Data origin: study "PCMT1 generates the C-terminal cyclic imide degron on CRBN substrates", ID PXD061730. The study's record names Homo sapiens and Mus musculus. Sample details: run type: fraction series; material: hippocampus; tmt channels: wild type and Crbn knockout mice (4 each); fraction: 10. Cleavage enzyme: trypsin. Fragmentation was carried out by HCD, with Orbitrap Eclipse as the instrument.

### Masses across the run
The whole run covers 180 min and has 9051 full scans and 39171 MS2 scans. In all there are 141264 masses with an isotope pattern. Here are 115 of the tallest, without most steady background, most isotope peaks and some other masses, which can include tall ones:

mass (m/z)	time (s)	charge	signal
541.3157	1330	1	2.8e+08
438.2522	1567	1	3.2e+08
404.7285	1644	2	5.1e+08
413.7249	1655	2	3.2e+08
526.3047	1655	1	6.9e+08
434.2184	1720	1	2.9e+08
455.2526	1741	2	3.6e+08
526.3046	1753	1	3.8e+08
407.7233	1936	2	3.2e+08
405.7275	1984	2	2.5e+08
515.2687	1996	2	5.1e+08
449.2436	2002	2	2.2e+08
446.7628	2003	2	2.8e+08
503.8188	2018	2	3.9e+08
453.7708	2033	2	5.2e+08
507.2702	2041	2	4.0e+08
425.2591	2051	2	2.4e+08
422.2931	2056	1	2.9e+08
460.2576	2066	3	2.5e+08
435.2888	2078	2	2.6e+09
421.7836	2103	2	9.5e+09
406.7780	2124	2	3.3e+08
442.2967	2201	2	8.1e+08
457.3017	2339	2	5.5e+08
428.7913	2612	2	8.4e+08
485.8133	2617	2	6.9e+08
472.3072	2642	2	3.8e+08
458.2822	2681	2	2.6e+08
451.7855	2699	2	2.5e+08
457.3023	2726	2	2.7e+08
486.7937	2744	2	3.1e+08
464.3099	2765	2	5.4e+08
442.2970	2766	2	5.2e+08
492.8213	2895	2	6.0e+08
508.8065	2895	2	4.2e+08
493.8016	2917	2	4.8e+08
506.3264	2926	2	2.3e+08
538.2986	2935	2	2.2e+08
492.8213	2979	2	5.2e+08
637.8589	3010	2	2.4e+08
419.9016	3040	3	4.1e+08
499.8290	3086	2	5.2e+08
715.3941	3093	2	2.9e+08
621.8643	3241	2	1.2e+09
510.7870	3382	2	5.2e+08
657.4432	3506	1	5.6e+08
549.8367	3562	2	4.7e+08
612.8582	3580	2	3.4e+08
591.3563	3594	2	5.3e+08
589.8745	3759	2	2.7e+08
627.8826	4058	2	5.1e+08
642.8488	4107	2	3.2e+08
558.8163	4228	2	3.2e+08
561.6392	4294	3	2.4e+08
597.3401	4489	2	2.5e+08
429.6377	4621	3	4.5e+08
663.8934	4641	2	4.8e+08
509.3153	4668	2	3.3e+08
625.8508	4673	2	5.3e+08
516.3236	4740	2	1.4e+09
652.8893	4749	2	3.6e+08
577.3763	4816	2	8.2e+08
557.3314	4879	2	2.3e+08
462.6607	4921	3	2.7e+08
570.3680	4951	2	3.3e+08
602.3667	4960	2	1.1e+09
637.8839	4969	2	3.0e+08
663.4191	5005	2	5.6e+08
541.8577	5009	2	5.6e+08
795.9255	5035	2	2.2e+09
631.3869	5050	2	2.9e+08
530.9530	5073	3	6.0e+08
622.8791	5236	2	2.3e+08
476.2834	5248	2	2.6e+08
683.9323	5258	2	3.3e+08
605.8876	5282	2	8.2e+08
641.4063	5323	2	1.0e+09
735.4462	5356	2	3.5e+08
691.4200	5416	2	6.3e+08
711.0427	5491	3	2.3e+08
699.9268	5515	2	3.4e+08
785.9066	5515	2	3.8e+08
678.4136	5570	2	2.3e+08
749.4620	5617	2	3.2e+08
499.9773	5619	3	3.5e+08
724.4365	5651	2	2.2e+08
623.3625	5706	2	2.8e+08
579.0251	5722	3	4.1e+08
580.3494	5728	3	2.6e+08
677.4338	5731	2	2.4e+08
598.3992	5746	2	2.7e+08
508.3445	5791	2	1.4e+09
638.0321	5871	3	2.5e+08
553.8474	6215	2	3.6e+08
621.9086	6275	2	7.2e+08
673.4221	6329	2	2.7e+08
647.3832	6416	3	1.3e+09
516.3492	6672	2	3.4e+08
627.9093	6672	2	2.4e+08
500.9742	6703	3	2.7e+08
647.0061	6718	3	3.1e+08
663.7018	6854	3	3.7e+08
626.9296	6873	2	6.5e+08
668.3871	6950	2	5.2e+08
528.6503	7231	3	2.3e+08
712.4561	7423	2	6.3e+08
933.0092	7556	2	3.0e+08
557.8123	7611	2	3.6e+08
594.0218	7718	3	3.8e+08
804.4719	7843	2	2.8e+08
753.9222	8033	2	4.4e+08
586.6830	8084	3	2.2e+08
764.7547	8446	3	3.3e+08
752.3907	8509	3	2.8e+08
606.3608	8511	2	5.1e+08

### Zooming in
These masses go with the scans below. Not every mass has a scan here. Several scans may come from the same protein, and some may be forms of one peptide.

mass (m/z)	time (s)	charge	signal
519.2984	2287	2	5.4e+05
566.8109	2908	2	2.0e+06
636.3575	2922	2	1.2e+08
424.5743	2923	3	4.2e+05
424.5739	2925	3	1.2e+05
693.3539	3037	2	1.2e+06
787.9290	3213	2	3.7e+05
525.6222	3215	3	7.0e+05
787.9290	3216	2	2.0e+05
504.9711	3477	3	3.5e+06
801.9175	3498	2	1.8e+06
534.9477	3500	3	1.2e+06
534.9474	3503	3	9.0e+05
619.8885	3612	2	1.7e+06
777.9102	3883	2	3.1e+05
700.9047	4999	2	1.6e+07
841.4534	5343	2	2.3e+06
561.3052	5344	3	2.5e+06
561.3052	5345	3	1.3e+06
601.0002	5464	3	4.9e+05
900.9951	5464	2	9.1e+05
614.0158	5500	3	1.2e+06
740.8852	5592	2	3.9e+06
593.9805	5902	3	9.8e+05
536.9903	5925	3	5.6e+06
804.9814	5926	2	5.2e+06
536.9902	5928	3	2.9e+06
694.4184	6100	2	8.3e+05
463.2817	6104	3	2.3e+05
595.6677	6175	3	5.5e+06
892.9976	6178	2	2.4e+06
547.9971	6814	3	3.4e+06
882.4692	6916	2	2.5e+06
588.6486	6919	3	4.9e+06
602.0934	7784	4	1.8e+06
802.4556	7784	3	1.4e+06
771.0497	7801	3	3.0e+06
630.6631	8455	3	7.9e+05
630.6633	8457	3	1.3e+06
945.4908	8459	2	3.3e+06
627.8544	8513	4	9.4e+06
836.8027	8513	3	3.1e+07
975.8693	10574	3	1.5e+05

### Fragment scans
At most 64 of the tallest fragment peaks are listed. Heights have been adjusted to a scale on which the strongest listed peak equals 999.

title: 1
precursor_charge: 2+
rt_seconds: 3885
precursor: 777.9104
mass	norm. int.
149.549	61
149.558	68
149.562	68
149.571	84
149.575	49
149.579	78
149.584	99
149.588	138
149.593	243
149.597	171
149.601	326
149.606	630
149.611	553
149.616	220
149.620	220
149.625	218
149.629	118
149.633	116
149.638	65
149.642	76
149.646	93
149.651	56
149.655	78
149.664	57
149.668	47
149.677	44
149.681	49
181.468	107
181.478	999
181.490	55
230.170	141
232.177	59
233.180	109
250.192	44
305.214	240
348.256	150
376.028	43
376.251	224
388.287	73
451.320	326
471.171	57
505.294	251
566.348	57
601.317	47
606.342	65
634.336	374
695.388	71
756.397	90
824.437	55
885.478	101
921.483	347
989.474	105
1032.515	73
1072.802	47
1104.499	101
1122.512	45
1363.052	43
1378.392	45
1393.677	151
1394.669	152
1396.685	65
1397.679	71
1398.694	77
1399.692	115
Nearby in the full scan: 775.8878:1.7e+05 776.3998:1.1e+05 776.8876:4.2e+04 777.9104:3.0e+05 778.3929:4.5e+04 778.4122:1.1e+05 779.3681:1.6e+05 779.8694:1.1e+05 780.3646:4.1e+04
Top hit: [TMTpro]-AEEPEEDK[TMTpro]
Confidence: 0.99
Matched peaks: 305.214 cleaved tag; 348.256 a1; 376.251 b1; 451.320 y1; 471.171 internal-PEED; 505.294 b2; 566.348 y2; 606.342 a3; 634.336 b3; 695.388 y3; 824.437 y4; 921.483 y5; 989.474 b6; 1032.515 y6-18; 1104.499 b7

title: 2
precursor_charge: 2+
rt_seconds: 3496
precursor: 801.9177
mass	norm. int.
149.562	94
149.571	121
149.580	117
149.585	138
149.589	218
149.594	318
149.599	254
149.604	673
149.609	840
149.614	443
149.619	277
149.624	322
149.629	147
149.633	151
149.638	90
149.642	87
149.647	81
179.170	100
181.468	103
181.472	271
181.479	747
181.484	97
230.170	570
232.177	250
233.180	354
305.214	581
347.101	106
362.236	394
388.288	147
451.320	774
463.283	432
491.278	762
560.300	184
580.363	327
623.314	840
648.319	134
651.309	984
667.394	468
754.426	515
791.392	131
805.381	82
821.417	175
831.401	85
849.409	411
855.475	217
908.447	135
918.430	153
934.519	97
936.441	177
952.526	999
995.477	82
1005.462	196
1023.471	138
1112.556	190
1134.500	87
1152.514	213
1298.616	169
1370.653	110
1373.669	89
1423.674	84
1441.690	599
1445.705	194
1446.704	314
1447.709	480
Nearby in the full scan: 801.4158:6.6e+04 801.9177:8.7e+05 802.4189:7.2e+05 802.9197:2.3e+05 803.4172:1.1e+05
Top hit: [TMTpro]-GEC[Carbamidomethyl]PTSSEK[TMTpro]
Confidence: 0.99
Matched peaks: 305.214 cleaved tag; 362.236 b1; 451.320 y1; 463.283 a2; 491.278 b2; 580.363 y2; 623.314 a3; 651.309 b3; 667.394 y3; 754.426 y4; 821.417 a5; 831.401 b5-18; 849.409 b5; 855.475 y5; 908.447 a6; 918.430 b6-18; 934.519 y6-18; 936.441 b6; 952.526 y6; 995.477 a7; 1005.462 b7-18; 1023.471 b7; 1112.556 y7; 1134.500 b8-18; 1152.514 b8

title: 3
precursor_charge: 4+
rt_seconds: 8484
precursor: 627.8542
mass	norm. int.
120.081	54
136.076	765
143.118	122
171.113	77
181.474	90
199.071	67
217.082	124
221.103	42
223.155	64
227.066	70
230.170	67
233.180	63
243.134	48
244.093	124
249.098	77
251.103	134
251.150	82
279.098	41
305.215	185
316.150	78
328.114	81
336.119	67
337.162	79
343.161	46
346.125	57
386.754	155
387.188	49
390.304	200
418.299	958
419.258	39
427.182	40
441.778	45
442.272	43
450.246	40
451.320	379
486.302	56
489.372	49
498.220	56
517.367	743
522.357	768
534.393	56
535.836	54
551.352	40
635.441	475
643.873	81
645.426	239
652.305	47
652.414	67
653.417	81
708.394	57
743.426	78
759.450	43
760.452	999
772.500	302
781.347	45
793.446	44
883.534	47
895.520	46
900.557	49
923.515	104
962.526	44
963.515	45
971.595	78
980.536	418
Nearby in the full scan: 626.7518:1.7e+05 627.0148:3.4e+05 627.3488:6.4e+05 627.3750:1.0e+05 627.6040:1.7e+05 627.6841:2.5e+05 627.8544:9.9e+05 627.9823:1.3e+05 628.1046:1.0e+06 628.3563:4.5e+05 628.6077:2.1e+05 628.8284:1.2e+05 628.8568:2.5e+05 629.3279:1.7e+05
Top hit: [TMTpro]-LVQDYGLESEVAQHLAK[TMTpro]
Confidence: 0.99
Matched peaks: 136.076 Y immonium; 143.118 internal-GL-28; 171.113 internal-GL; 199.071 internal-ES-18; 217.082 internal-ES; 223.155 internal-HL-28; 243.134 internal-LE; 244.093 internal-QD; 251.103 internal-DY-28; 251.150 internal-HL; 279.098 internal-DY; 305.215 cleaved tag; 316.150 internal-SEV; 328.114 internal-ESE-18; 336.119 internal-DYG; 337.162 internal-AQH; 343.161 internal-VQD; 346.125 internal-ESE; 386.754 y4^2+; 387.188 internal-GLES; 390.304 a1; 418.299 b1; 442.272 y5-17^2+; 450.246 internal-AQHL; 451.320 y1; 486.302 y6^2+; 489.372 a2; 517.367 b2; 522.357 y2; 535.836 y7^2+; 635.441 y3; 643.873 y9^2+; 645.426 b3; 708.394 y10^2+; 743.426 b4-17; 760.452 b4; 772.500 y4; 793.446 y12^2+; 883.534 y5-17; 895.520 a5; 900.557 y5; 923.515 b5; 962.526 b6-18; 963.515 b6-17; 971.595 y6; 980.536 b6

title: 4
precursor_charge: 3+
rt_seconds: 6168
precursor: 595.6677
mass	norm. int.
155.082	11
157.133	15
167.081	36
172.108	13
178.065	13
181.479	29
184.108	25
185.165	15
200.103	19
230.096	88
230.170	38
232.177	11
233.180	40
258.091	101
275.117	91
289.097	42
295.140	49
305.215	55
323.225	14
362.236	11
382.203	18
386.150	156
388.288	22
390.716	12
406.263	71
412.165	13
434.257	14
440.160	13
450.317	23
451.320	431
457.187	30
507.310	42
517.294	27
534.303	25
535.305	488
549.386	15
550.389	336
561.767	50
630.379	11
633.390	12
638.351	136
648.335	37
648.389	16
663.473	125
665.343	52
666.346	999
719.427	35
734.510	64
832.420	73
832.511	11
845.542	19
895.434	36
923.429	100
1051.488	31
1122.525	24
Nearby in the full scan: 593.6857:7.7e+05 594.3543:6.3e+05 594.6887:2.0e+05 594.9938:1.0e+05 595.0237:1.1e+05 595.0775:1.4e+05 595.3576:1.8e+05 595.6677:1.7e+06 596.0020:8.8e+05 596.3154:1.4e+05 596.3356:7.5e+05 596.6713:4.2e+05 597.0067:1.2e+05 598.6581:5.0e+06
Top hit: [TMTpro]-TEMPC[Carbamidomethyl]QALVK[TMTpro]
Confidence: 0.99
Matched peaks: 172.108 internal-QA-28; 200.103 internal-QA; 230.096 internal-PC[Carbamidomethyl]-28; 258.091 internal-PC[Carbamidomethyl]; 289.097 internal-C[Carbamidomethyl]Q; 305.215 cleaved tag; 386.150 internal-PC[Carbamidomethyl]Q; 406.263 b1; 451.320 y1; 457.187 internal-PC[Carbamidomethyl]QA; 507.310 a2; 517.294 b2-18; 535.305 b2; 550.389 y2; 638.351 a3; 648.335 b3-18; 663.473 y3; 666.346 b3; 734.510 y4; 845.542 y5-17; 895.434 a5; 923.429 b5; 1051.488 b6; 1122.525 b7

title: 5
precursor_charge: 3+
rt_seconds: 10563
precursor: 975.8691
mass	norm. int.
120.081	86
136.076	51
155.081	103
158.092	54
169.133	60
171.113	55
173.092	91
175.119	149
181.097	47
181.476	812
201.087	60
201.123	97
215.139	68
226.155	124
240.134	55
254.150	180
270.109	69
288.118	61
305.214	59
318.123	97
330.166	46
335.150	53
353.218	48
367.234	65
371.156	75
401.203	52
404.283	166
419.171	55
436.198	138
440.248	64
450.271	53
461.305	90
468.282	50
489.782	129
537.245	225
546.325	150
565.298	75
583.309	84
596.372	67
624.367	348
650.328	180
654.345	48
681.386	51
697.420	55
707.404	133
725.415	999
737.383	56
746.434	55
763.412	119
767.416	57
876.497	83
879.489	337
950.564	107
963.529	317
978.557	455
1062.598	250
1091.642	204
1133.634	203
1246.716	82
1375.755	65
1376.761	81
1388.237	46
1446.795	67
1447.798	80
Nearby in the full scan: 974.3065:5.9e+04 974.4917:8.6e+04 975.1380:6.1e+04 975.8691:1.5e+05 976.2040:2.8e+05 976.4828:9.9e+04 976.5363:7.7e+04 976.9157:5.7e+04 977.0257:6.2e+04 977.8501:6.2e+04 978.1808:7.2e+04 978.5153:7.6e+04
Top hit: [TMTpro]-VGYTPGVLTDATAELAVSLLLTTC[Carbamidomethyl]R
Confidence: 0.99
Matched peaks: 136.076 Y immonium; 155.081 internal-PG; 158.092 y1-17; 171.113 internal-AV; 173.092 internal-AT; 175.119 y1; 201.087 internal-AE; 201.123 internal-SL; 215.139 internal-LT; 254.150 internal-PGV; 270.109 internal-TDA-18; 288.118 internal-TDA; 305.214 cleaved tag; 318.123 y2-17; 330.166 internal-LTD; 335.150 y2; 367.234 internal-PGVL; 401.203 internal-LTDA; 404.283 b1; 419.171 y3-17; 436.198 y3; 461.305 b2; 468.282 internal-PGVLT; 537.245 y4; 583.309 internal-PGVLTD; 596.372 a3; 624.367 b3; 650.328 y5; 697.420 a4; 707.404 b4-18; 725.415 b4; 763.412 y6; 876.497 y7; 879.489 b6; 950.564 a7; 963.529 y8; 978.557 b7; 1062.598 y9; 1091.642 b8; 1133.634 y10; 1246.716 y11; 1375.755 y12; 1376.761 y12 M+1; 1446.795 y13; 1447.798 y13 M+1

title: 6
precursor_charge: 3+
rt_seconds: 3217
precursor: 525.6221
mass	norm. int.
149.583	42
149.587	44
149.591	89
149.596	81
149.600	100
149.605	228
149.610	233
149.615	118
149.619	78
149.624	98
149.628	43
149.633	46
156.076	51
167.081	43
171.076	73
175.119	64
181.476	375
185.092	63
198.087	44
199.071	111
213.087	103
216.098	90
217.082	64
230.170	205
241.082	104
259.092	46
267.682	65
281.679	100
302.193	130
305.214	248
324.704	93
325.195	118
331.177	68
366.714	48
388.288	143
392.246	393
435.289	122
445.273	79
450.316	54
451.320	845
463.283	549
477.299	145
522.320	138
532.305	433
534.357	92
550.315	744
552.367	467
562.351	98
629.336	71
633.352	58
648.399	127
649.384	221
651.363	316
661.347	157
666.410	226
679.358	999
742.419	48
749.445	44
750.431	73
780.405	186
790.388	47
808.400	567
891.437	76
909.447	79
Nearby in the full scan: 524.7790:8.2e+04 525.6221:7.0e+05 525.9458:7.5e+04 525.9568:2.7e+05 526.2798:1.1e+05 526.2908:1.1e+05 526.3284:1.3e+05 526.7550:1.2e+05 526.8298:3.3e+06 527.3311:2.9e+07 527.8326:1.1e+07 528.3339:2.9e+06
Top hit: [TMTpro]-SASEETNTK[TMTpro]
Confidence: 0.99
Matched peaks: 198.087 internal-TN-18; 199.071 internal-SE-18; 216.098 internal-TN; 217.082 internal-SE; 241.082 internal-EE-18; 259.092 internal-EE; 267.682 y2-18^2+; 305.214 cleaved tag; 324.704 y3-18^2+; 325.195 y3-17^2+; 392.246 b1; 435.289 a2; 445.273 b2-18; 451.320 y1; 463.283 b2; 522.320 a3; 532.305 b3-18; 534.357 y2-18; 550.315 b3; 552.367 y2; 648.399 y3-18; 649.384 y3-17; 651.363 a4; 661.347 b4-18; 666.410 y3; 679.358 b4; 749.445 y4-18; 750.431 y4-17; 780.405 a5; 790.388 b5-18; 808.400 b5; 891.437 b6-18; 909.447 b6

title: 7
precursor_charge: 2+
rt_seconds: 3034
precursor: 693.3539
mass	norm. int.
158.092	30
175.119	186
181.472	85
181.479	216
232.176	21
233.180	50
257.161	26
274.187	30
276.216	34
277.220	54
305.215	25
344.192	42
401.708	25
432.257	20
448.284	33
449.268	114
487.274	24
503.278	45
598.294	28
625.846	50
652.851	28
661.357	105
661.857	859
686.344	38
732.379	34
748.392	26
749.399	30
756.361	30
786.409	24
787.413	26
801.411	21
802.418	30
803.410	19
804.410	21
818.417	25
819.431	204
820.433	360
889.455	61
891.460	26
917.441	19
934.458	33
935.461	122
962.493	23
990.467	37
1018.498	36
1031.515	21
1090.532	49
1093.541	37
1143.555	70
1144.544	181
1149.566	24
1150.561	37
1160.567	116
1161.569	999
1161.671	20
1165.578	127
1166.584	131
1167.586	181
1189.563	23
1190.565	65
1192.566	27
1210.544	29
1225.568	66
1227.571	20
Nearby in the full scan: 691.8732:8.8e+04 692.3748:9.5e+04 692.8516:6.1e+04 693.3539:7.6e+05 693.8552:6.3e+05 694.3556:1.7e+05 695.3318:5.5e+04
Top hit: [TMTpro]-M[Oxidation]DASASAASVR
Confidence: 0.90
Matched peaks: 158.092 y1-17; 175.119 y1; 257.161 y2-17; 274.187 y2; 305.215 cleaved tag; 344.192 y3-17; 401.708 y9-17^2+; 432.257 y4; 503.278 b2-64; 661.357 y7; 732.379 b5-64; 748.392 y8; 819.431 y9; 934.458 y10

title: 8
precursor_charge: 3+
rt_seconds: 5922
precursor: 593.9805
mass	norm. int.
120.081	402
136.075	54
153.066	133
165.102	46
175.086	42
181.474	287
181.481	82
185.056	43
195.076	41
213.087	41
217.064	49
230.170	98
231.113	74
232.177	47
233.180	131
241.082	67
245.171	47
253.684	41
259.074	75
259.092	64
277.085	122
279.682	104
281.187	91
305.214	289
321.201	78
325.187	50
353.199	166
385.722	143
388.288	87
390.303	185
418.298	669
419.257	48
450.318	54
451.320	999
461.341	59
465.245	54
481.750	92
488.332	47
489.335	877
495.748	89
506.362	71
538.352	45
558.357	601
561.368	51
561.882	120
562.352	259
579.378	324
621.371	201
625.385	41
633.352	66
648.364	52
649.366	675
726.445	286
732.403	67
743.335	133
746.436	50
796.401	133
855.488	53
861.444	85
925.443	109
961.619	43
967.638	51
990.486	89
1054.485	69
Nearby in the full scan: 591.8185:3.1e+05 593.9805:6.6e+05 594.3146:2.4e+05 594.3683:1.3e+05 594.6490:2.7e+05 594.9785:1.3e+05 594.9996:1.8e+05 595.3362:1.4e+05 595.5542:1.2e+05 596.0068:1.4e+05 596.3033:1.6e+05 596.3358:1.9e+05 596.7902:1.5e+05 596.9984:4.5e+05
Top hit: [TMTpro]-LAC[Carbamidomethyl]M[Oxidation]EEFQK[TMTpro]
Confidence: 0.99
Matched peaks: 120.081 F immonium; 241.082 internal-EE-18; 259.074 internal-M[Oxidation]E-18; 259.092 internal-EE; 277.085 internal-M[Oxidation]E; 305.214 cleaved tag; 390.303 a1; 418.298 b1; 451.320 y1; 461.341 a2; 489.335 b2; 561.368 y2-18; 562.352 y2-17; 579.378 y2; 621.371 a3; 649.366 b3; 726.445 y3; 732.403 b4-64; 796.401 b4; 855.488 y4; 861.444 b5-64; 925.443 b5; 990.486 b6-64; 1054.485 b6

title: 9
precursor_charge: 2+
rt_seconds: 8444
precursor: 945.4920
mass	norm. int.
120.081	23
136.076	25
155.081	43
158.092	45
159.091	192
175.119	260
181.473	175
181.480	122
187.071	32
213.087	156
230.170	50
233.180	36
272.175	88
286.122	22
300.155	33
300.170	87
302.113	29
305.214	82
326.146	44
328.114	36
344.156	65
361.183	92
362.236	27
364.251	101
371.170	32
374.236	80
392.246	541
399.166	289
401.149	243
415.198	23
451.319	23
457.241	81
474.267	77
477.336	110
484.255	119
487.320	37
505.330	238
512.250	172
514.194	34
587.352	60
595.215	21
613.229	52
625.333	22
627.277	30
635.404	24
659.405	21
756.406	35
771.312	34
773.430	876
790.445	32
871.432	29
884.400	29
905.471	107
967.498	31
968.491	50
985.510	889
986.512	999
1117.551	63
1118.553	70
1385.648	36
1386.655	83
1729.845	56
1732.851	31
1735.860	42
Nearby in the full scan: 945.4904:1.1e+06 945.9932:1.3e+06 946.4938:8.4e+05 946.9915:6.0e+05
Top hit: [TMTpro]-SLPGMDPDWLIGER
Confidence: 0.99
Matched peaks: 155.081 internal-PG; 158.092 y1-17; 159.091 W immonium; 175.119 y1; 187.071 internal-GE; 213.087 internal-DP; 272.175 internal-WL-28; 286.122 internal-PGM; 300.155 internal-IGE; 300.170 internal-WL; 302.113 internal-DW; 305.214 cleaved tag; 328.114 internal-DPD; 344.156 y3-17; 361.183 y3; 364.251 a1; 392.246 b1; 399.166 internal-PDW; 401.149 internal-PGMD; 415.198 internal-DWL; 457.241 y4-17; 474.267 y4; 477.336 a2; 484.255 y8-18^2+; 487.320 b2-18; 505.330 b2; 512.250 internal-PDWL; 514.194 internal-DPDW; 587.352 y5; 613.229 internal-PGMDPD; 625.333 internal-PDWLI; 659.405 b4; 756.406 y6-17; 773.430 y6; 790.445 b5; 871.432 y7-17; 905.471 b6; 967.498 y8-18; 968.491 y8-17; 985.510 y8; 986.512 y8 M+1; 1117.551 b8; 1118.553 b8 M+1; 1385.648 y12

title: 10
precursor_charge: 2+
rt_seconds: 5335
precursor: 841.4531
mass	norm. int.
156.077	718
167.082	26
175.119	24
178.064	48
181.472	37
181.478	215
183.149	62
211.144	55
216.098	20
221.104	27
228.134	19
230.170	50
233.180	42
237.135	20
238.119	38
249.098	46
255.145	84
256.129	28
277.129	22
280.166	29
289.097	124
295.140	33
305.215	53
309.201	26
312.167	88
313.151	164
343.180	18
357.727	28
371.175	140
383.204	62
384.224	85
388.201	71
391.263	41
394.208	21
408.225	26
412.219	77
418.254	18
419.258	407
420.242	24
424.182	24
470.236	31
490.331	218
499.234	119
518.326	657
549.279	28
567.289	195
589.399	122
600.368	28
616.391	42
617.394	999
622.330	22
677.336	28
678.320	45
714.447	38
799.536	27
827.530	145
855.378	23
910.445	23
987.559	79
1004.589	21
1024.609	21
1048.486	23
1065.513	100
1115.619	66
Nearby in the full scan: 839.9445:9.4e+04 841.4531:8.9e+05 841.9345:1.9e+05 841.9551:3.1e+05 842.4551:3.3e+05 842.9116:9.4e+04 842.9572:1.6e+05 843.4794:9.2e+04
Top hit: [TMTpro]-NVVPIC[Carbamidomethyl]QPSAGVH
Confidence: 0.99
Matched peaks: 156.077 y1; 183.149 internal-PI-28; 211.144 internal-PI; 216.098 internal-SAG; 228.134 internal-AGV; 237.135 y2-18; 238.119 internal-PSA-18; 255.145 y2; 256.129 internal-PSA; 289.097 internal-C[Carbamidomethyl]Q; 295.140 internal-QPS-18; 305.215 cleaved tag; 312.167 y3; 313.151 internal-QPS; 371.175 internal-PIC[Carbamidomethyl]; 383.204 y4; 391.263 a1; 412.219 internal-PSAGV; 419.258 b1; 470.236 y5; 490.331 a2; 499.234 internal-PIC[Carbamidomethyl]Q; 518.326 b2; 549.279 y6-18; 567.289 y6; 589.399 a3; 600.368 b3-17; 617.394 b3; 677.336 y7-18; 678.320 y7-17; 714.447 b4; 799.536 a5; 827.530 b5; 855.378 y8; 987.559 b6; 1048.486 y10-17; 1065.513 y10; 1115.619 b7

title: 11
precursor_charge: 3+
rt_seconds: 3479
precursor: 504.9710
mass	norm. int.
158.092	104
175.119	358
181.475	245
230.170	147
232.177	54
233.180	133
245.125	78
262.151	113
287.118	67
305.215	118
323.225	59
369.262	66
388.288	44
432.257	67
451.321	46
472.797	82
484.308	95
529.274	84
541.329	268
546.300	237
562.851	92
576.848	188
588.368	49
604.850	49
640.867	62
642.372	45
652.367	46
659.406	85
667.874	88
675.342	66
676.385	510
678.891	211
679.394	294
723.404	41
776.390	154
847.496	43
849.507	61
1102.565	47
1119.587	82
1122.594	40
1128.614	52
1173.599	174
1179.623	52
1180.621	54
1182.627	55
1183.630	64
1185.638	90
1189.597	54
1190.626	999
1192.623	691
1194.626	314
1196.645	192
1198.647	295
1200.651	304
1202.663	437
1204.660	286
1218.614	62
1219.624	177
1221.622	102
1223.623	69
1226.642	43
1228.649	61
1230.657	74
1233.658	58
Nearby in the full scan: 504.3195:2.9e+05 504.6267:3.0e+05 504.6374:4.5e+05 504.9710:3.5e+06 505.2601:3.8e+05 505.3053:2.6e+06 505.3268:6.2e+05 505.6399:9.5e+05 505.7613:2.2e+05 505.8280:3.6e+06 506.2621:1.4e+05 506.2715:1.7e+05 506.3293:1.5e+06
Top hit: [TMTpro]-K[TMTpro]TENAVSR
Confidence: 0.99
Matched peaks: 158.092 y1-17; 175.119 y1; 245.125 y2-17; 262.151 y2; 305.215 cleaved tag; 369.262 b1^2+; 432.257 y4; 484.308 b3^2+; 529.274 y5-17; 541.329 b4^2+; 546.300 y5; 576.848 b5^2+; 675.342 y6; 776.390 y7

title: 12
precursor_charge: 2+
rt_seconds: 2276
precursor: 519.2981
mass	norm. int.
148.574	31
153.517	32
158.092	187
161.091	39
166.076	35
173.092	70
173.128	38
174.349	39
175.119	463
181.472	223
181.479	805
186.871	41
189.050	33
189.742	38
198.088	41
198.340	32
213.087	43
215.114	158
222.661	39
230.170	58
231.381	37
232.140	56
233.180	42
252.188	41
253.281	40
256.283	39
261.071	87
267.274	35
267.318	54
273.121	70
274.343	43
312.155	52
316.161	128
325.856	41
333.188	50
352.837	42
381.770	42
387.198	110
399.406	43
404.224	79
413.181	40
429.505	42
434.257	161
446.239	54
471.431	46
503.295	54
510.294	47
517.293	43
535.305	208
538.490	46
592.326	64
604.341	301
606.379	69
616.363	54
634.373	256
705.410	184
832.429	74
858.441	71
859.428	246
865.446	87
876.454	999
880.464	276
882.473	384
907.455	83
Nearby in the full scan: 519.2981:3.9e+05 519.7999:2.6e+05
Top hit: [TMTpro]-ETVATGR
Confidence: 0.99
Matched peaks: 158.092 y1-17; 175.119 y1; 215.114 y2-17; 232.140 y2; 316.161 y3-17; 333.188 y3; 387.198 y4-17; 404.224 y4; 434.257 b1; 503.295 y5; 510.294 parent-18^2+; 517.293 b2-18; 535.305 b2; 604.341 y6; 606.379 a3; 616.363 b3-18; 634.373 b3; 705.410 b4

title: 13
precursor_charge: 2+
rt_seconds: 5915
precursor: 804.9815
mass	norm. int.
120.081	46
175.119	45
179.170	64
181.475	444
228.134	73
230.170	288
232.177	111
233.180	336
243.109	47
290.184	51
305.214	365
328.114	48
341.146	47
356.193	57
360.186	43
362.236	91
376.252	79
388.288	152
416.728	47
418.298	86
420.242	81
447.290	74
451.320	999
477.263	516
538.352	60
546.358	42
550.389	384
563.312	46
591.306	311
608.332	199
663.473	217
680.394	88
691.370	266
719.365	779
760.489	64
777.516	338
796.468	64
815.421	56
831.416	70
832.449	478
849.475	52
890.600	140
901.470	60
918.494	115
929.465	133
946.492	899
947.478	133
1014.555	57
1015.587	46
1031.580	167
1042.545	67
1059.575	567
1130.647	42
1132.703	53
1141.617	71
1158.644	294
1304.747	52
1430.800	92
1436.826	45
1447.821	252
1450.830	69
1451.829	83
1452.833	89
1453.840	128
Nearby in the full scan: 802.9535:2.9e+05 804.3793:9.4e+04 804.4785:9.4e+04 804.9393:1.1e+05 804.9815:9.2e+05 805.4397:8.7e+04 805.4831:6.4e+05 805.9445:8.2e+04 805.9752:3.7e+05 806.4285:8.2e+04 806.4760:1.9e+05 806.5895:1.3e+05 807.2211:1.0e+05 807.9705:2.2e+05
Top hit: [TMTpro]-GDNQLNLVK[TMTpro]
Confidence: 0.99
Matched peaks: 228.134 internal-LN; 243.109 internal-NQ; 305.214 cleaved tag; 356.193 internal-NQL; 362.236 b1; 451.320 y1; 477.263 b2; 550.389 y2; 563.312 a3; 591.306 b3; 663.473 y3; 691.370 a4; 719.365 b4; 760.489 y4-17; 777.516 y4; 796.468 parent-17^2+; 815.421 b5-17; 832.449 b5; 890.600 y5; 918.494 a6; 929.465 b6-17; 946.492 b6; 1031.580 a7; 1042.545 b7-17; 1059.575 b7; 1130.647 a8; 1132.703 y7; 1141.617 b8-17; 1158.644 b8

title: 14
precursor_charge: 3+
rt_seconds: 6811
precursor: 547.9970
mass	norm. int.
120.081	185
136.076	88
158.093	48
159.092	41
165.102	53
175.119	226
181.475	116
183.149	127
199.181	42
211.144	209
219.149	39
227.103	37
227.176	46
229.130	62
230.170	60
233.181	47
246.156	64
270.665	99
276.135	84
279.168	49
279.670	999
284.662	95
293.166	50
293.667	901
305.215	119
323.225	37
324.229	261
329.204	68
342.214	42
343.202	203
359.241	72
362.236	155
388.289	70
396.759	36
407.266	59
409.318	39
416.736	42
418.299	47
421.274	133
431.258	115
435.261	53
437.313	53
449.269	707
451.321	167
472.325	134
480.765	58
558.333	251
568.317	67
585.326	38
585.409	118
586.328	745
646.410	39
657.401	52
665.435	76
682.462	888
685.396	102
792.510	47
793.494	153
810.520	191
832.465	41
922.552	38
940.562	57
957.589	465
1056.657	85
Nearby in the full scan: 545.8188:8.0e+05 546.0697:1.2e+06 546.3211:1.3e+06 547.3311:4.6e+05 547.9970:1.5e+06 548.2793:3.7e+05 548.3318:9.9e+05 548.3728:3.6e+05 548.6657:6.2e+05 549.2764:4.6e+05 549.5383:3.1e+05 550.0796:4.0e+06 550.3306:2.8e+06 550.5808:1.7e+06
Top hit: [TMTpro]-GSHVFQPLLIAR
Confidence: 0.99
Matched peaks: 120.081 F immonium; 158.093 y1-17; 175.119 y1; 183.149 internal-PL-28; 199.181 internal-LL-28; 211.144 internal-PL; 227.176 internal-LL; 229.130 y2-17; 246.156 y2; 276.135 internal-FQ; 284.662 b3-18^2+; 293.667 b3^2+; 305.215 cleaved tag; 324.229 internal-PLL; 342.214 y3-17; 343.202 b4^2+; 359.241 y3; 362.236 b1; 416.736 b5^2+; 421.274 a2; 431.258 b2-18; 437.313 internal-PLLI; 449.269 b2; 472.325 y4; 480.765 b6^2+; 558.333 a3; 568.317 b3-18; 585.409 y5; 586.328 b3; 657.401 a4; 665.435 y6-17; 682.462 y6; 685.396 b4; 793.494 y7-17; 810.520 y7; 832.465 b5; 940.562 y8-17; 957.589 y8; 1056.657 y9

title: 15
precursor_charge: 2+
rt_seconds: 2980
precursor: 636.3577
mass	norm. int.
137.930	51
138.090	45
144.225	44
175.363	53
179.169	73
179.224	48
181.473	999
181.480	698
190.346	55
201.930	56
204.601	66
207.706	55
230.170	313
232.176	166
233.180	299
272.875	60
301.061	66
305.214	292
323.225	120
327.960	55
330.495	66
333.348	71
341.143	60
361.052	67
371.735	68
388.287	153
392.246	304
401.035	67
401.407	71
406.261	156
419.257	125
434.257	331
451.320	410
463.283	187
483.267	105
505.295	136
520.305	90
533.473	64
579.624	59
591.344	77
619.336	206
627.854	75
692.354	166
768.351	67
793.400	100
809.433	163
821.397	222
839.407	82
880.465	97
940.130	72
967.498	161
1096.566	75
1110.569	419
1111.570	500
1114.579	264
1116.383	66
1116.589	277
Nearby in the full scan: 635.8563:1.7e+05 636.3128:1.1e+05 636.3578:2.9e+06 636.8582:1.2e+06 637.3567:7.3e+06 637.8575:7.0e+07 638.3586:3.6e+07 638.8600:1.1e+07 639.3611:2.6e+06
Top hit: [TMTpro]-SAGDGEK[TMTpro]
Confidence: 0.95
Matched peaks: 305.214 cleaved tag; 392.246 b1; 451.320 y1; 463.283 b2; 520.305 b3; 692.354 b5; 793.400 a6; 809.433 y5; 821.397 b6; 880.465 y6

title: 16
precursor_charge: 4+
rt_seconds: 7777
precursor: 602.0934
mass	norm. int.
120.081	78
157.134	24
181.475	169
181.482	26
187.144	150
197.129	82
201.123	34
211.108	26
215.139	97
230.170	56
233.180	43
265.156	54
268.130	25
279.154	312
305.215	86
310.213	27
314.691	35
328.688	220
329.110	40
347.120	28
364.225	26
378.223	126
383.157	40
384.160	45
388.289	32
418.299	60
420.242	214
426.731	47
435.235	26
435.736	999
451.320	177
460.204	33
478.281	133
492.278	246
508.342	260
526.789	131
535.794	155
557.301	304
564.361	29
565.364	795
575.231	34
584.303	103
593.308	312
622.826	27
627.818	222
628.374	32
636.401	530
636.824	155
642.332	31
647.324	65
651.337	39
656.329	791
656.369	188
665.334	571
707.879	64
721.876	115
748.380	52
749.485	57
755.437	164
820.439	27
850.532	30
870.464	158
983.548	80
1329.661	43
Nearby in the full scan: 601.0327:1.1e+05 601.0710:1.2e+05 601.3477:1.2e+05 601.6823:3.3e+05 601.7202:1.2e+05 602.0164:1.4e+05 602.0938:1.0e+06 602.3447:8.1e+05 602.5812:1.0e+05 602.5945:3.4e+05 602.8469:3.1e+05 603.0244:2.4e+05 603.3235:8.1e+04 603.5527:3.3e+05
Top hit: [TMTpro]-N[Deamidated]HVVDISDSGLITIAGGK[TMTpro]
Confidence: 0.99
Matched peaks: 187.144 internal-IT-28; 197.129 internal-IT-18; 201.123 internal-IS; 215.139 internal-IT; 279.154 b2^2+; 305.215 cleaved tag; 328.688 b3^2+; 347.120 internal-SDSG; 378.223 b4^2+; 420.242 b1; 426.731 b5-18^2+; 435.736 b5^2+; 451.320 y1; 492.278 b6^2+; 508.342 y2; 526.789 b7-18^2+; 535.794 b7^2+; 557.301 b2; 565.364 y3; 584.303 b8-18^2+; 593.308 b8^2+; 627.818 b9-18^2+; 628.374 a3; 636.401 y4; 636.824 b9^2+; 656.329 b10-18^2+; 656.369 b3; 665.334 b10^2+; 721.876 b11^2+; 749.485 y5; 755.437 b4; 850.532 y6; 870.464 b5; 983.548 b6; 1329.661 b10

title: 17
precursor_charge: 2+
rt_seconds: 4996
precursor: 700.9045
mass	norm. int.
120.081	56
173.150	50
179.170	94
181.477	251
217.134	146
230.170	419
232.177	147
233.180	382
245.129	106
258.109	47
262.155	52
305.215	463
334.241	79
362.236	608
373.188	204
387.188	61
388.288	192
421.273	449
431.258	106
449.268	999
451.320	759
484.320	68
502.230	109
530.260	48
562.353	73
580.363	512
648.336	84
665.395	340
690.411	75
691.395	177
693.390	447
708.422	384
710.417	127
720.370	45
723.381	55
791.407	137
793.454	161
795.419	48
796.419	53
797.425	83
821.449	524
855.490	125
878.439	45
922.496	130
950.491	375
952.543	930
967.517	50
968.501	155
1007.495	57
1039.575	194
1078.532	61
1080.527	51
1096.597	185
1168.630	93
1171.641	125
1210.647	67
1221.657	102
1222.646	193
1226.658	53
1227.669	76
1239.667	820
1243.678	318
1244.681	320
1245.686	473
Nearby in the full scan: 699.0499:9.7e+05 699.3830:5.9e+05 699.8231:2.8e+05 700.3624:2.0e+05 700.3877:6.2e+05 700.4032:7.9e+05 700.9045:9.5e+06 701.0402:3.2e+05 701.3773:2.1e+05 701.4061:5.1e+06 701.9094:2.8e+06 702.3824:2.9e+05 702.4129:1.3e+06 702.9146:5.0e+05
Top hit: [TMTpro]-GSPFQEK[TMTpro]
Confidence: 0.99
Matched peaks: 120.081 F immonium; 217.134 internal-PF-28; 245.129 internal-PF; 258.109 internal-QE; 305.215 cleaved tag; 334.241 a1; 362.236 b1; 373.188 internal-PFQ; 421.273 a2; 431.258 b2-18; 449.268 b2; 451.320 y1; 502.230 internal-PFQE; 562.353 y2-18; 580.363 y2; 665.395 a4; 690.411 y3-18; 691.395 y3-17; 693.390 b4; 708.422 y3; 793.454 a5; 821.449 b5; 855.490 y4; 922.496 a6; 950.491 b6; 952.543 y5; 1039.575 y6

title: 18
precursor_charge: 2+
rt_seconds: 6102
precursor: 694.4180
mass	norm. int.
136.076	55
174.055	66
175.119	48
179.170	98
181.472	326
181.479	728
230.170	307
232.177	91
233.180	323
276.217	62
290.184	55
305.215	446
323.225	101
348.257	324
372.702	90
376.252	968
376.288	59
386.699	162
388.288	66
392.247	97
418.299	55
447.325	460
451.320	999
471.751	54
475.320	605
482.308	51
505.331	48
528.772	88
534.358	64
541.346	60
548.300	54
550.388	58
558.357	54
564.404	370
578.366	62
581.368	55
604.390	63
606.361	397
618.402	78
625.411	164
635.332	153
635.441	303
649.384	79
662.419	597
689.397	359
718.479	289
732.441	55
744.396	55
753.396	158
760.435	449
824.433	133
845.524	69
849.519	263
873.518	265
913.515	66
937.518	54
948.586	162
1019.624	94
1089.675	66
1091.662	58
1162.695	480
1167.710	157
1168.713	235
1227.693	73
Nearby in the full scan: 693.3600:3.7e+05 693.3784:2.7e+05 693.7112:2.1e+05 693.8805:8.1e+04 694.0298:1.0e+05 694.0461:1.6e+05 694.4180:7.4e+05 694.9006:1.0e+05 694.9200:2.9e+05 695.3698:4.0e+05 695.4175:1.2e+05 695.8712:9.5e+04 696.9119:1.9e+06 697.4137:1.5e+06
Top hit: [TMTpro]-AVMM[Oxidation]AIK[TMTpro]
Confidence: 0.98
Matched peaks: 305.215 cleaved tag; 348.257 a1; 376.252 b1; 447.325 a2; 451.320 y1; 475.320 b2; 564.404 y2; 578.366 a3; 606.361 b3; 635.441 y3; 662.419 parent-64^2+; 689.397 b4-64; 718.479 y4-64; 753.396 b4; 760.435 b5-64; 824.433 b5; 849.519 y5-64; 873.518 b6-64; 913.515 y5; 937.518 b6; 948.586 y6-64

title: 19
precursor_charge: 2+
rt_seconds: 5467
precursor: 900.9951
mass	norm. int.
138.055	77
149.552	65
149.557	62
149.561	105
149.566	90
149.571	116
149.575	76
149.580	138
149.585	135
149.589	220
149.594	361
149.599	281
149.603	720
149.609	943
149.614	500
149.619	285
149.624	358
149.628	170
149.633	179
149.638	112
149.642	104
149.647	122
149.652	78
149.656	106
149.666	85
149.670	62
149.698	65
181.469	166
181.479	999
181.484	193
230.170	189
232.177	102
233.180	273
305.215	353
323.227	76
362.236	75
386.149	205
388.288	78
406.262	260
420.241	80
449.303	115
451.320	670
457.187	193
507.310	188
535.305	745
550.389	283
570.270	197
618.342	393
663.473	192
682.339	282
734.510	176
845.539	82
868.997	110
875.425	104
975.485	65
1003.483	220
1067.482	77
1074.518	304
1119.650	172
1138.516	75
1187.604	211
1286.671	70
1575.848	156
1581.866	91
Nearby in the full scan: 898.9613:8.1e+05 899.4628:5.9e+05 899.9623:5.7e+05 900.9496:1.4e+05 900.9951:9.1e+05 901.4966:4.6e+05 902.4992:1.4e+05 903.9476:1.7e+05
Compared with scan 4, this peptide measures about 15.99 Da heavier. Recurring here: scan 4's b1, b2, y1, y2, y3 and y4. Shifted by that mass: that scan's b3 to 682.339, b6 to 1067.482, b7 to 1138.516.
Top hit: [TMTpro]-TEM[Oxidation]PC[Carbamidomethyl]QALVK[TMTpro]
Confidence: 0.99
Matched peaks: 305.215 cleaved tag; 386.149 internal-PC[Carbamidomethyl]Q; 406.262 b1; 451.320 y1; 457.187 internal-PC[Carbamidomethyl]QA; 507.310 a2; 535.305 b2; 550.389 y2; 570.270 internal-PC[Carbamidomethyl]QAL; 618.342 b3-64; 663.473 y3; 682.339 b3; 734.510 y4; 845.539 y5-17; 868.997 parent-64^2+; 875.425 b5-64; 1003.483 b6-64; 1067.482 b6; 1074.518 b7-64; 1119.650 y7; 1138.516 b7; 1187.604 b8-64; 1286.671 b9-64

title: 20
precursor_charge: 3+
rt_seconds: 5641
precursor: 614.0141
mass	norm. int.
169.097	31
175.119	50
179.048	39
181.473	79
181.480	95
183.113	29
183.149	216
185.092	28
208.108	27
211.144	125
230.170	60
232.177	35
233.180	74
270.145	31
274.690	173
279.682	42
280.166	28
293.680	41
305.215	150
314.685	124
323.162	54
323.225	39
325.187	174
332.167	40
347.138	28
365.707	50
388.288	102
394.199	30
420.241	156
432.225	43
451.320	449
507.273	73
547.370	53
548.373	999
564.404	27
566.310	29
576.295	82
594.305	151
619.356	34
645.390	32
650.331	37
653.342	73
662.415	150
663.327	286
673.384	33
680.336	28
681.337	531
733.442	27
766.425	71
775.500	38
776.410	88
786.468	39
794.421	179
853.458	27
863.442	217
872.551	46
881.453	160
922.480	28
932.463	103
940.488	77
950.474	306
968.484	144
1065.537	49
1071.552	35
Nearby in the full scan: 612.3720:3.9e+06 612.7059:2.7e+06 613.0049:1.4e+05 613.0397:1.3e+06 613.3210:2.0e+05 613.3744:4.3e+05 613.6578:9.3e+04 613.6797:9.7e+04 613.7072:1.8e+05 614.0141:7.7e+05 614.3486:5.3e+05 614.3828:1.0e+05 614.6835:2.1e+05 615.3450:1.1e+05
Top hit: [TMTpro]-DSSSLSSPLNPK[TMTpro]
Confidence: 0.99
Matched peaks: 183.149 internal-PL-28; 185.092 internal-SP; 211.144 internal-PL; 274.690 y2^2+; 305.215 cleaved tag; 325.187 internal-PLN; 420.241 b1; 451.320 y1; 507.273 b2; 548.373 y2; 566.310 a3; 576.295 b3-18; 594.305 b3; 645.390 y3-17; 653.342 a4; 662.415 y3; 663.327 b4-18; 681.337 b4; 766.425 a5; 775.500 y4; 776.410 b5-18; 794.421 b5; 853.458 a6; 863.442 b6-18; 872.551 y5; 881.453 b6; 940.488 a7; 950.474 b7-18; 968.484 b7; 1065.537 b8

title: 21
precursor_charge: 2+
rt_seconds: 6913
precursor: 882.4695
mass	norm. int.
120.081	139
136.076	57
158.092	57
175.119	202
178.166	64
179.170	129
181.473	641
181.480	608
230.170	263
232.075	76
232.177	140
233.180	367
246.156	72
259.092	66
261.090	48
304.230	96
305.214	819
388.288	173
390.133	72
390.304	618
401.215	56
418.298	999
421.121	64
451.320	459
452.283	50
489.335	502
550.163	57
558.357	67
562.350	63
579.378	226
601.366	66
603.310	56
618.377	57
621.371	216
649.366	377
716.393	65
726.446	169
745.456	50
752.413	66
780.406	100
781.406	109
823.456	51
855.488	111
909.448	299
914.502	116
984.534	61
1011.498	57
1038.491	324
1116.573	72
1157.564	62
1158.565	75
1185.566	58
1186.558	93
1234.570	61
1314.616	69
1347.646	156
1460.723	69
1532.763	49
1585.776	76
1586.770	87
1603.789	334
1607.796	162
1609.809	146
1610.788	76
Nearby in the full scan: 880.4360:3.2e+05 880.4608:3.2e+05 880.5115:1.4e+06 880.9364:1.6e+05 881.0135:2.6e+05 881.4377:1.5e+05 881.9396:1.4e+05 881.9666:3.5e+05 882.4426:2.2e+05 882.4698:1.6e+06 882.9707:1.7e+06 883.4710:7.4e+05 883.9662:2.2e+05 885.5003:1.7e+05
Relative to scan 8, this peptide measures about 16.00 Da lighter. The peaks in common include scan 8's b1, b2, b3, y1, y2, y3 and y4. Shifted by that mass: that scan's b4 to 780.406, b5 to 909.448, b6 to 1038.491.
Top hit: [TMTpro]-LAC[Carbamidomethyl]MEEFQK[TMTpro]
Confidence: 0.99
Matched peaks: 120.081 F immonium; 232.075 internal-AC[Carbamidomethyl]; 259.092 internal-EE; 261.090 internal-ME; 305.214 cleaved tag; 390.133 internal-MEE; 390.304 a1; 418.298 b1; 421.121 internal-C[Carbamidomethyl]ME; 451.320 y1; 489.335 b2; 550.163 internal-C[Carbamidomethyl]MEE; 562.350 y2-17; 579.378 y2; 621.371 a3; 649.366 b3; 726.446 y3; 752.413 a4; 780.406 b4; 855.488 y4; 909.448 b5; 984.534 y5; 1038.491 b6; 1157.564 a7; 1158.565 a7 M+1; 1185.566 b7

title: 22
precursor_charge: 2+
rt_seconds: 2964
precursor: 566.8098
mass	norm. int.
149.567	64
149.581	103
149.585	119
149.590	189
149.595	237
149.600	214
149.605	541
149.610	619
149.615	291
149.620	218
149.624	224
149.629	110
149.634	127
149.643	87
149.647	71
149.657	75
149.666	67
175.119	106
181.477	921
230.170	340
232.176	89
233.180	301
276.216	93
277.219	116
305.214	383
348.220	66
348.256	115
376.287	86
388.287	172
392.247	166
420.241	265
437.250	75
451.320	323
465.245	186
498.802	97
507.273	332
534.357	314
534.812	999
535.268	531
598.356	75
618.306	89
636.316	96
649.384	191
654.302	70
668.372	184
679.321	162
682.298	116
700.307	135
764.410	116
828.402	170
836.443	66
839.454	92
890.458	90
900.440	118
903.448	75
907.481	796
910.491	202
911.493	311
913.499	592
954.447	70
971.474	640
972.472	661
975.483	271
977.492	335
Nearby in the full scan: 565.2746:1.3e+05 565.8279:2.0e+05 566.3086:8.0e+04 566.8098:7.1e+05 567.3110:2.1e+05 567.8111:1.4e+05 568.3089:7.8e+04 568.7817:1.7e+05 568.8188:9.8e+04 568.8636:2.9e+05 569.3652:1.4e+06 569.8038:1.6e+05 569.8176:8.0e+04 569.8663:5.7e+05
Top hit: not identified

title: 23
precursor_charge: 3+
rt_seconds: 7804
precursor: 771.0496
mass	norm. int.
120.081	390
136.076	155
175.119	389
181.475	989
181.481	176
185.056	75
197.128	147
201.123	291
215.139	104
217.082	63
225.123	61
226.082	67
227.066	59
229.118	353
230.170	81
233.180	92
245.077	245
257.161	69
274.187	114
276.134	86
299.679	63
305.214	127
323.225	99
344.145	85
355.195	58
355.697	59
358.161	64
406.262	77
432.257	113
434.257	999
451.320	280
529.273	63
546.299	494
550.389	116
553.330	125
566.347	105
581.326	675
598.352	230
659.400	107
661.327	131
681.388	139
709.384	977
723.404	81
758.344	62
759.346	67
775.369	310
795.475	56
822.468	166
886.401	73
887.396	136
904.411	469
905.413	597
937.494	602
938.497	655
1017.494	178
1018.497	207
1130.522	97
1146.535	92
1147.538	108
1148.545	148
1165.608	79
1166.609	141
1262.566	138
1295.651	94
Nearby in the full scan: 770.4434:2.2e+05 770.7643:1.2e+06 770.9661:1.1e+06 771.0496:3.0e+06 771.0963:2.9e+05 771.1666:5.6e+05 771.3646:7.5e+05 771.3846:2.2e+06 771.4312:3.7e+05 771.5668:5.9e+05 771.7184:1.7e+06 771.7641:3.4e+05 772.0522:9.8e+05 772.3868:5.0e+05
Top hit: [TMTpro]-EFQLDLDEIENDNGTVR
Confidence: 0.99
Matched peaks: 120.081 F immonium; 175.119 y1; 201.123 internal-TV; 217.082 internal-DE-28; 227.066 internal-DE-18; 229.118 internal-LD; 245.077 internal-DE; 257.161 y2-17; 274.187 y2; 276.134 internal-FQ; 305.214 cleaved tag; 344.145 internal-DLD; 358.161 internal-LDE; 406.262 a1; 432.257 y4; 434.257 b1; 529.273 y5-17; 546.299 y5; 553.330 a2; 581.326 b2; 661.327 y6; 681.388 a3; 709.384 b3; 758.344 y7-17; 775.369 y7; 822.468 b4; 886.401 y8-18; 904.411 y8; 937.494 b5; 938.497 b5 M+1; 1017.494 y9; 1018.497 y9 M+1; 1146.535 y10; 1147.538 y10 M+1; 1148.545 y10 M+2; 1165.608 b7

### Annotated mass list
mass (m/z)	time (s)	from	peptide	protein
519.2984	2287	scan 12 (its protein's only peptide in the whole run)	[TMTpro]-ETVATGR	Micu3 (rests on one peptide)
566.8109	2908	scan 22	unlabelled	-
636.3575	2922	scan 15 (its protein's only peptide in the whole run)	[TMTpro]-SAGDGEK[TMTpro]	Cwc27 (rests on one peptide)
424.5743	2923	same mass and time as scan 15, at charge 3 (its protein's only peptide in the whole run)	[TMTpro]-SAGDGEK[TMTpro]	Cwc27 (rests on one peptide)
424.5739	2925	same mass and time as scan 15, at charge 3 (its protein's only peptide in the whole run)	[TMTpro]-SAGDGEK[TMTpro]	Cwc27 (rests on one peptide)
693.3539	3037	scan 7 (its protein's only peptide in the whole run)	[TMTpro]-M[Oxidation]DASASAASVR	Akr7a2 (rests on one peptide)
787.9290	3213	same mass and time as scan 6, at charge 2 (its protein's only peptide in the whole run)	[TMTpro]-SASEETNTK[TMTpro]	Cpne4 (rests on one peptide)
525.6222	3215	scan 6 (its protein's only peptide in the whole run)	[TMTpro]-SASEETNTK[TMTpro]	Cpne4 (rests on one peptide)
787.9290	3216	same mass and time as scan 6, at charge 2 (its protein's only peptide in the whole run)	[TMTpro]-SASEETNTK[TMTpro]	Cpne4 (rests on one peptide)
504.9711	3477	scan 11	[TMTpro]-K[TMTpro]TENAVSR	Iars1
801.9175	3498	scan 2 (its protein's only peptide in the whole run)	[TMTpro]-GEC[Carbamidomethyl]PTSSEK[TMTpro]	Ogfrl1 (rests on one peptide)
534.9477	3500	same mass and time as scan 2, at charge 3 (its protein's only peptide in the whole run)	[TMTpro]-GEC[Carbamidomethyl]PTSSEK[TMTpro]	Ogfrl1 (rests on one peptide)
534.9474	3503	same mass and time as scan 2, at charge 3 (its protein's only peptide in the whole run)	[TMTpro]-GEC[Carbamidomethyl]PTSSEK[TMTpro]	Ogfrl1 (rests on one peptide)
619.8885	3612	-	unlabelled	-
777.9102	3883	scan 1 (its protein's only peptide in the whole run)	[TMTpro]-AEEPEEDK[TMTpro]	Fam114a1 (rests on one peptide)
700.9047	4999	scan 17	[TMTpro]-GSPFQEK[TMTpro]	Cnr1
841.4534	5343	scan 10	[TMTpro]-NVVPIC[Carbamidomethyl]QPSAGVH	Gpd2
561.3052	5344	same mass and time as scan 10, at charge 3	[TMTpro]-NVVPIC[Carbamidomethyl]QPSAGVH	Gpd2
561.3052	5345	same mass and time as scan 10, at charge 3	[TMTpro]-NVVPIC[Carbamidomethyl]QPSAGVH	Gpd2
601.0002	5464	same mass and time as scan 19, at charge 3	[TMTpro]-TEM[Oxidation]PC[Carbamidomethyl]QALVK[TMTpro]	Ckap5
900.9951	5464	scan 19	[TMTpro]-TEM[Oxidation]PC[Carbamidomethyl]QALVK[TMTpro]	Ckap5
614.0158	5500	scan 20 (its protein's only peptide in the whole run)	[TMTpro]-DSSSLSSPLNPK[TMTpro]	Baz1b (rests on one peptide)
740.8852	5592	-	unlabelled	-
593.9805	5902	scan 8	[TMTpro]-LAC[Carbamidomethyl]M[Oxidation]EEFQK[TMTpro]	Ckap5
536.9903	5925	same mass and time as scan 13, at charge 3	[TMTpro]-GDNQLNLVK[TMTpro]	Iars1
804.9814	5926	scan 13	[TMTpro]-GDNQLNLVK[TMTpro]	Iars1
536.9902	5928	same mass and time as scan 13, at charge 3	[TMTpro]-GDNQLNLVK[TMTpro]	Iars1
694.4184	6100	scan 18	[TMTpro]-AVMM[Oxidation]AIK[TMTpro]	Iars1
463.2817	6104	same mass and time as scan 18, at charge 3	[TMTpro]-AVMM[Oxidation]AIK[TMTpro]	Iars1
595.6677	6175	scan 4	[TMTpro]-TEMPC[Carbamidomethyl]QALVK[TMTpro]	Ckap5
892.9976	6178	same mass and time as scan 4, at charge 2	[TMTpro]-TEMPC[Carbamidomethyl]QALVK[TMTpro]	Ckap5
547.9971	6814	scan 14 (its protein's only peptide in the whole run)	[TMTpro]-GSHVFQPLLIAR	Lgi4 (rests on one peptide)
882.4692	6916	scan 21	[TMTpro]-LAC[Carbamidomethyl]MEEFQK[TMTpro]	Ckap5
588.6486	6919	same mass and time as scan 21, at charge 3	[TMTpro]-LAC[Carbamidomethyl]MEEFQK[TMTpro]	Ckap5
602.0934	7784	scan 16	[TMTpro]-N[Deamidated]HVVDISDSGLITIAGGK[TMTpro]	Gpd2
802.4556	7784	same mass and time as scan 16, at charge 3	[TMTpro]-N[Deamidated]HVVDISDSGLITIAGGK[TMTpro]	Gpd2
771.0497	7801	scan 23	[TMTpro]-EFQLDLDEIENDNGTVR	Ckap5
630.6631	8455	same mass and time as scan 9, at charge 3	[TMTpro]-SLPGMDPDWLIGER	Sh3glb2
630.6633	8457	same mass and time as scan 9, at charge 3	[TMTpro]-SLPGMDPDWLIGER	Sh3glb2
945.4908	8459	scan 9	[TMTpro]-SLPGMDPDWLIGER	Sh3glb2
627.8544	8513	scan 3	[TMTpro]-LVQDYGLESEVAQHLAK[TMTpro]	Gpd2
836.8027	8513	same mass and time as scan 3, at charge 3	[TMTpro]-LVQDYGLESEVAQHLAK[TMTpro]	Gpd2
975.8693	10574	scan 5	[TMTpro]-VGYTPGVLTDATAELAVSLLLTTC[Carbamidomethyl]R	Grhpr

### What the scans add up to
- Scans 3, 10 and 16: 3 peptides of Glycerol-3-phosphate dehydrogenase, mitochondrial (Gpd2, Q64521). These scans cover residues 304-316, 419-436 and 483-499 of its 727 residues.
- Scans 4, 8, 19, 21 and 23: 3 peptides of Cytoskeleton-associated protein 5 (Ckap5, A2AGT5). These scans cover residues 617-625, 633-642 and 1483-1499 of its 2032 residues.
- Scans 11, 13 and 18: 3 peptides of Isoleucine--tRNA ligase, cytoplasmic (Iars1, Q8BU30). These scans cover residues 817-824, 911-917 and 1105-1113 of its 1262 residues.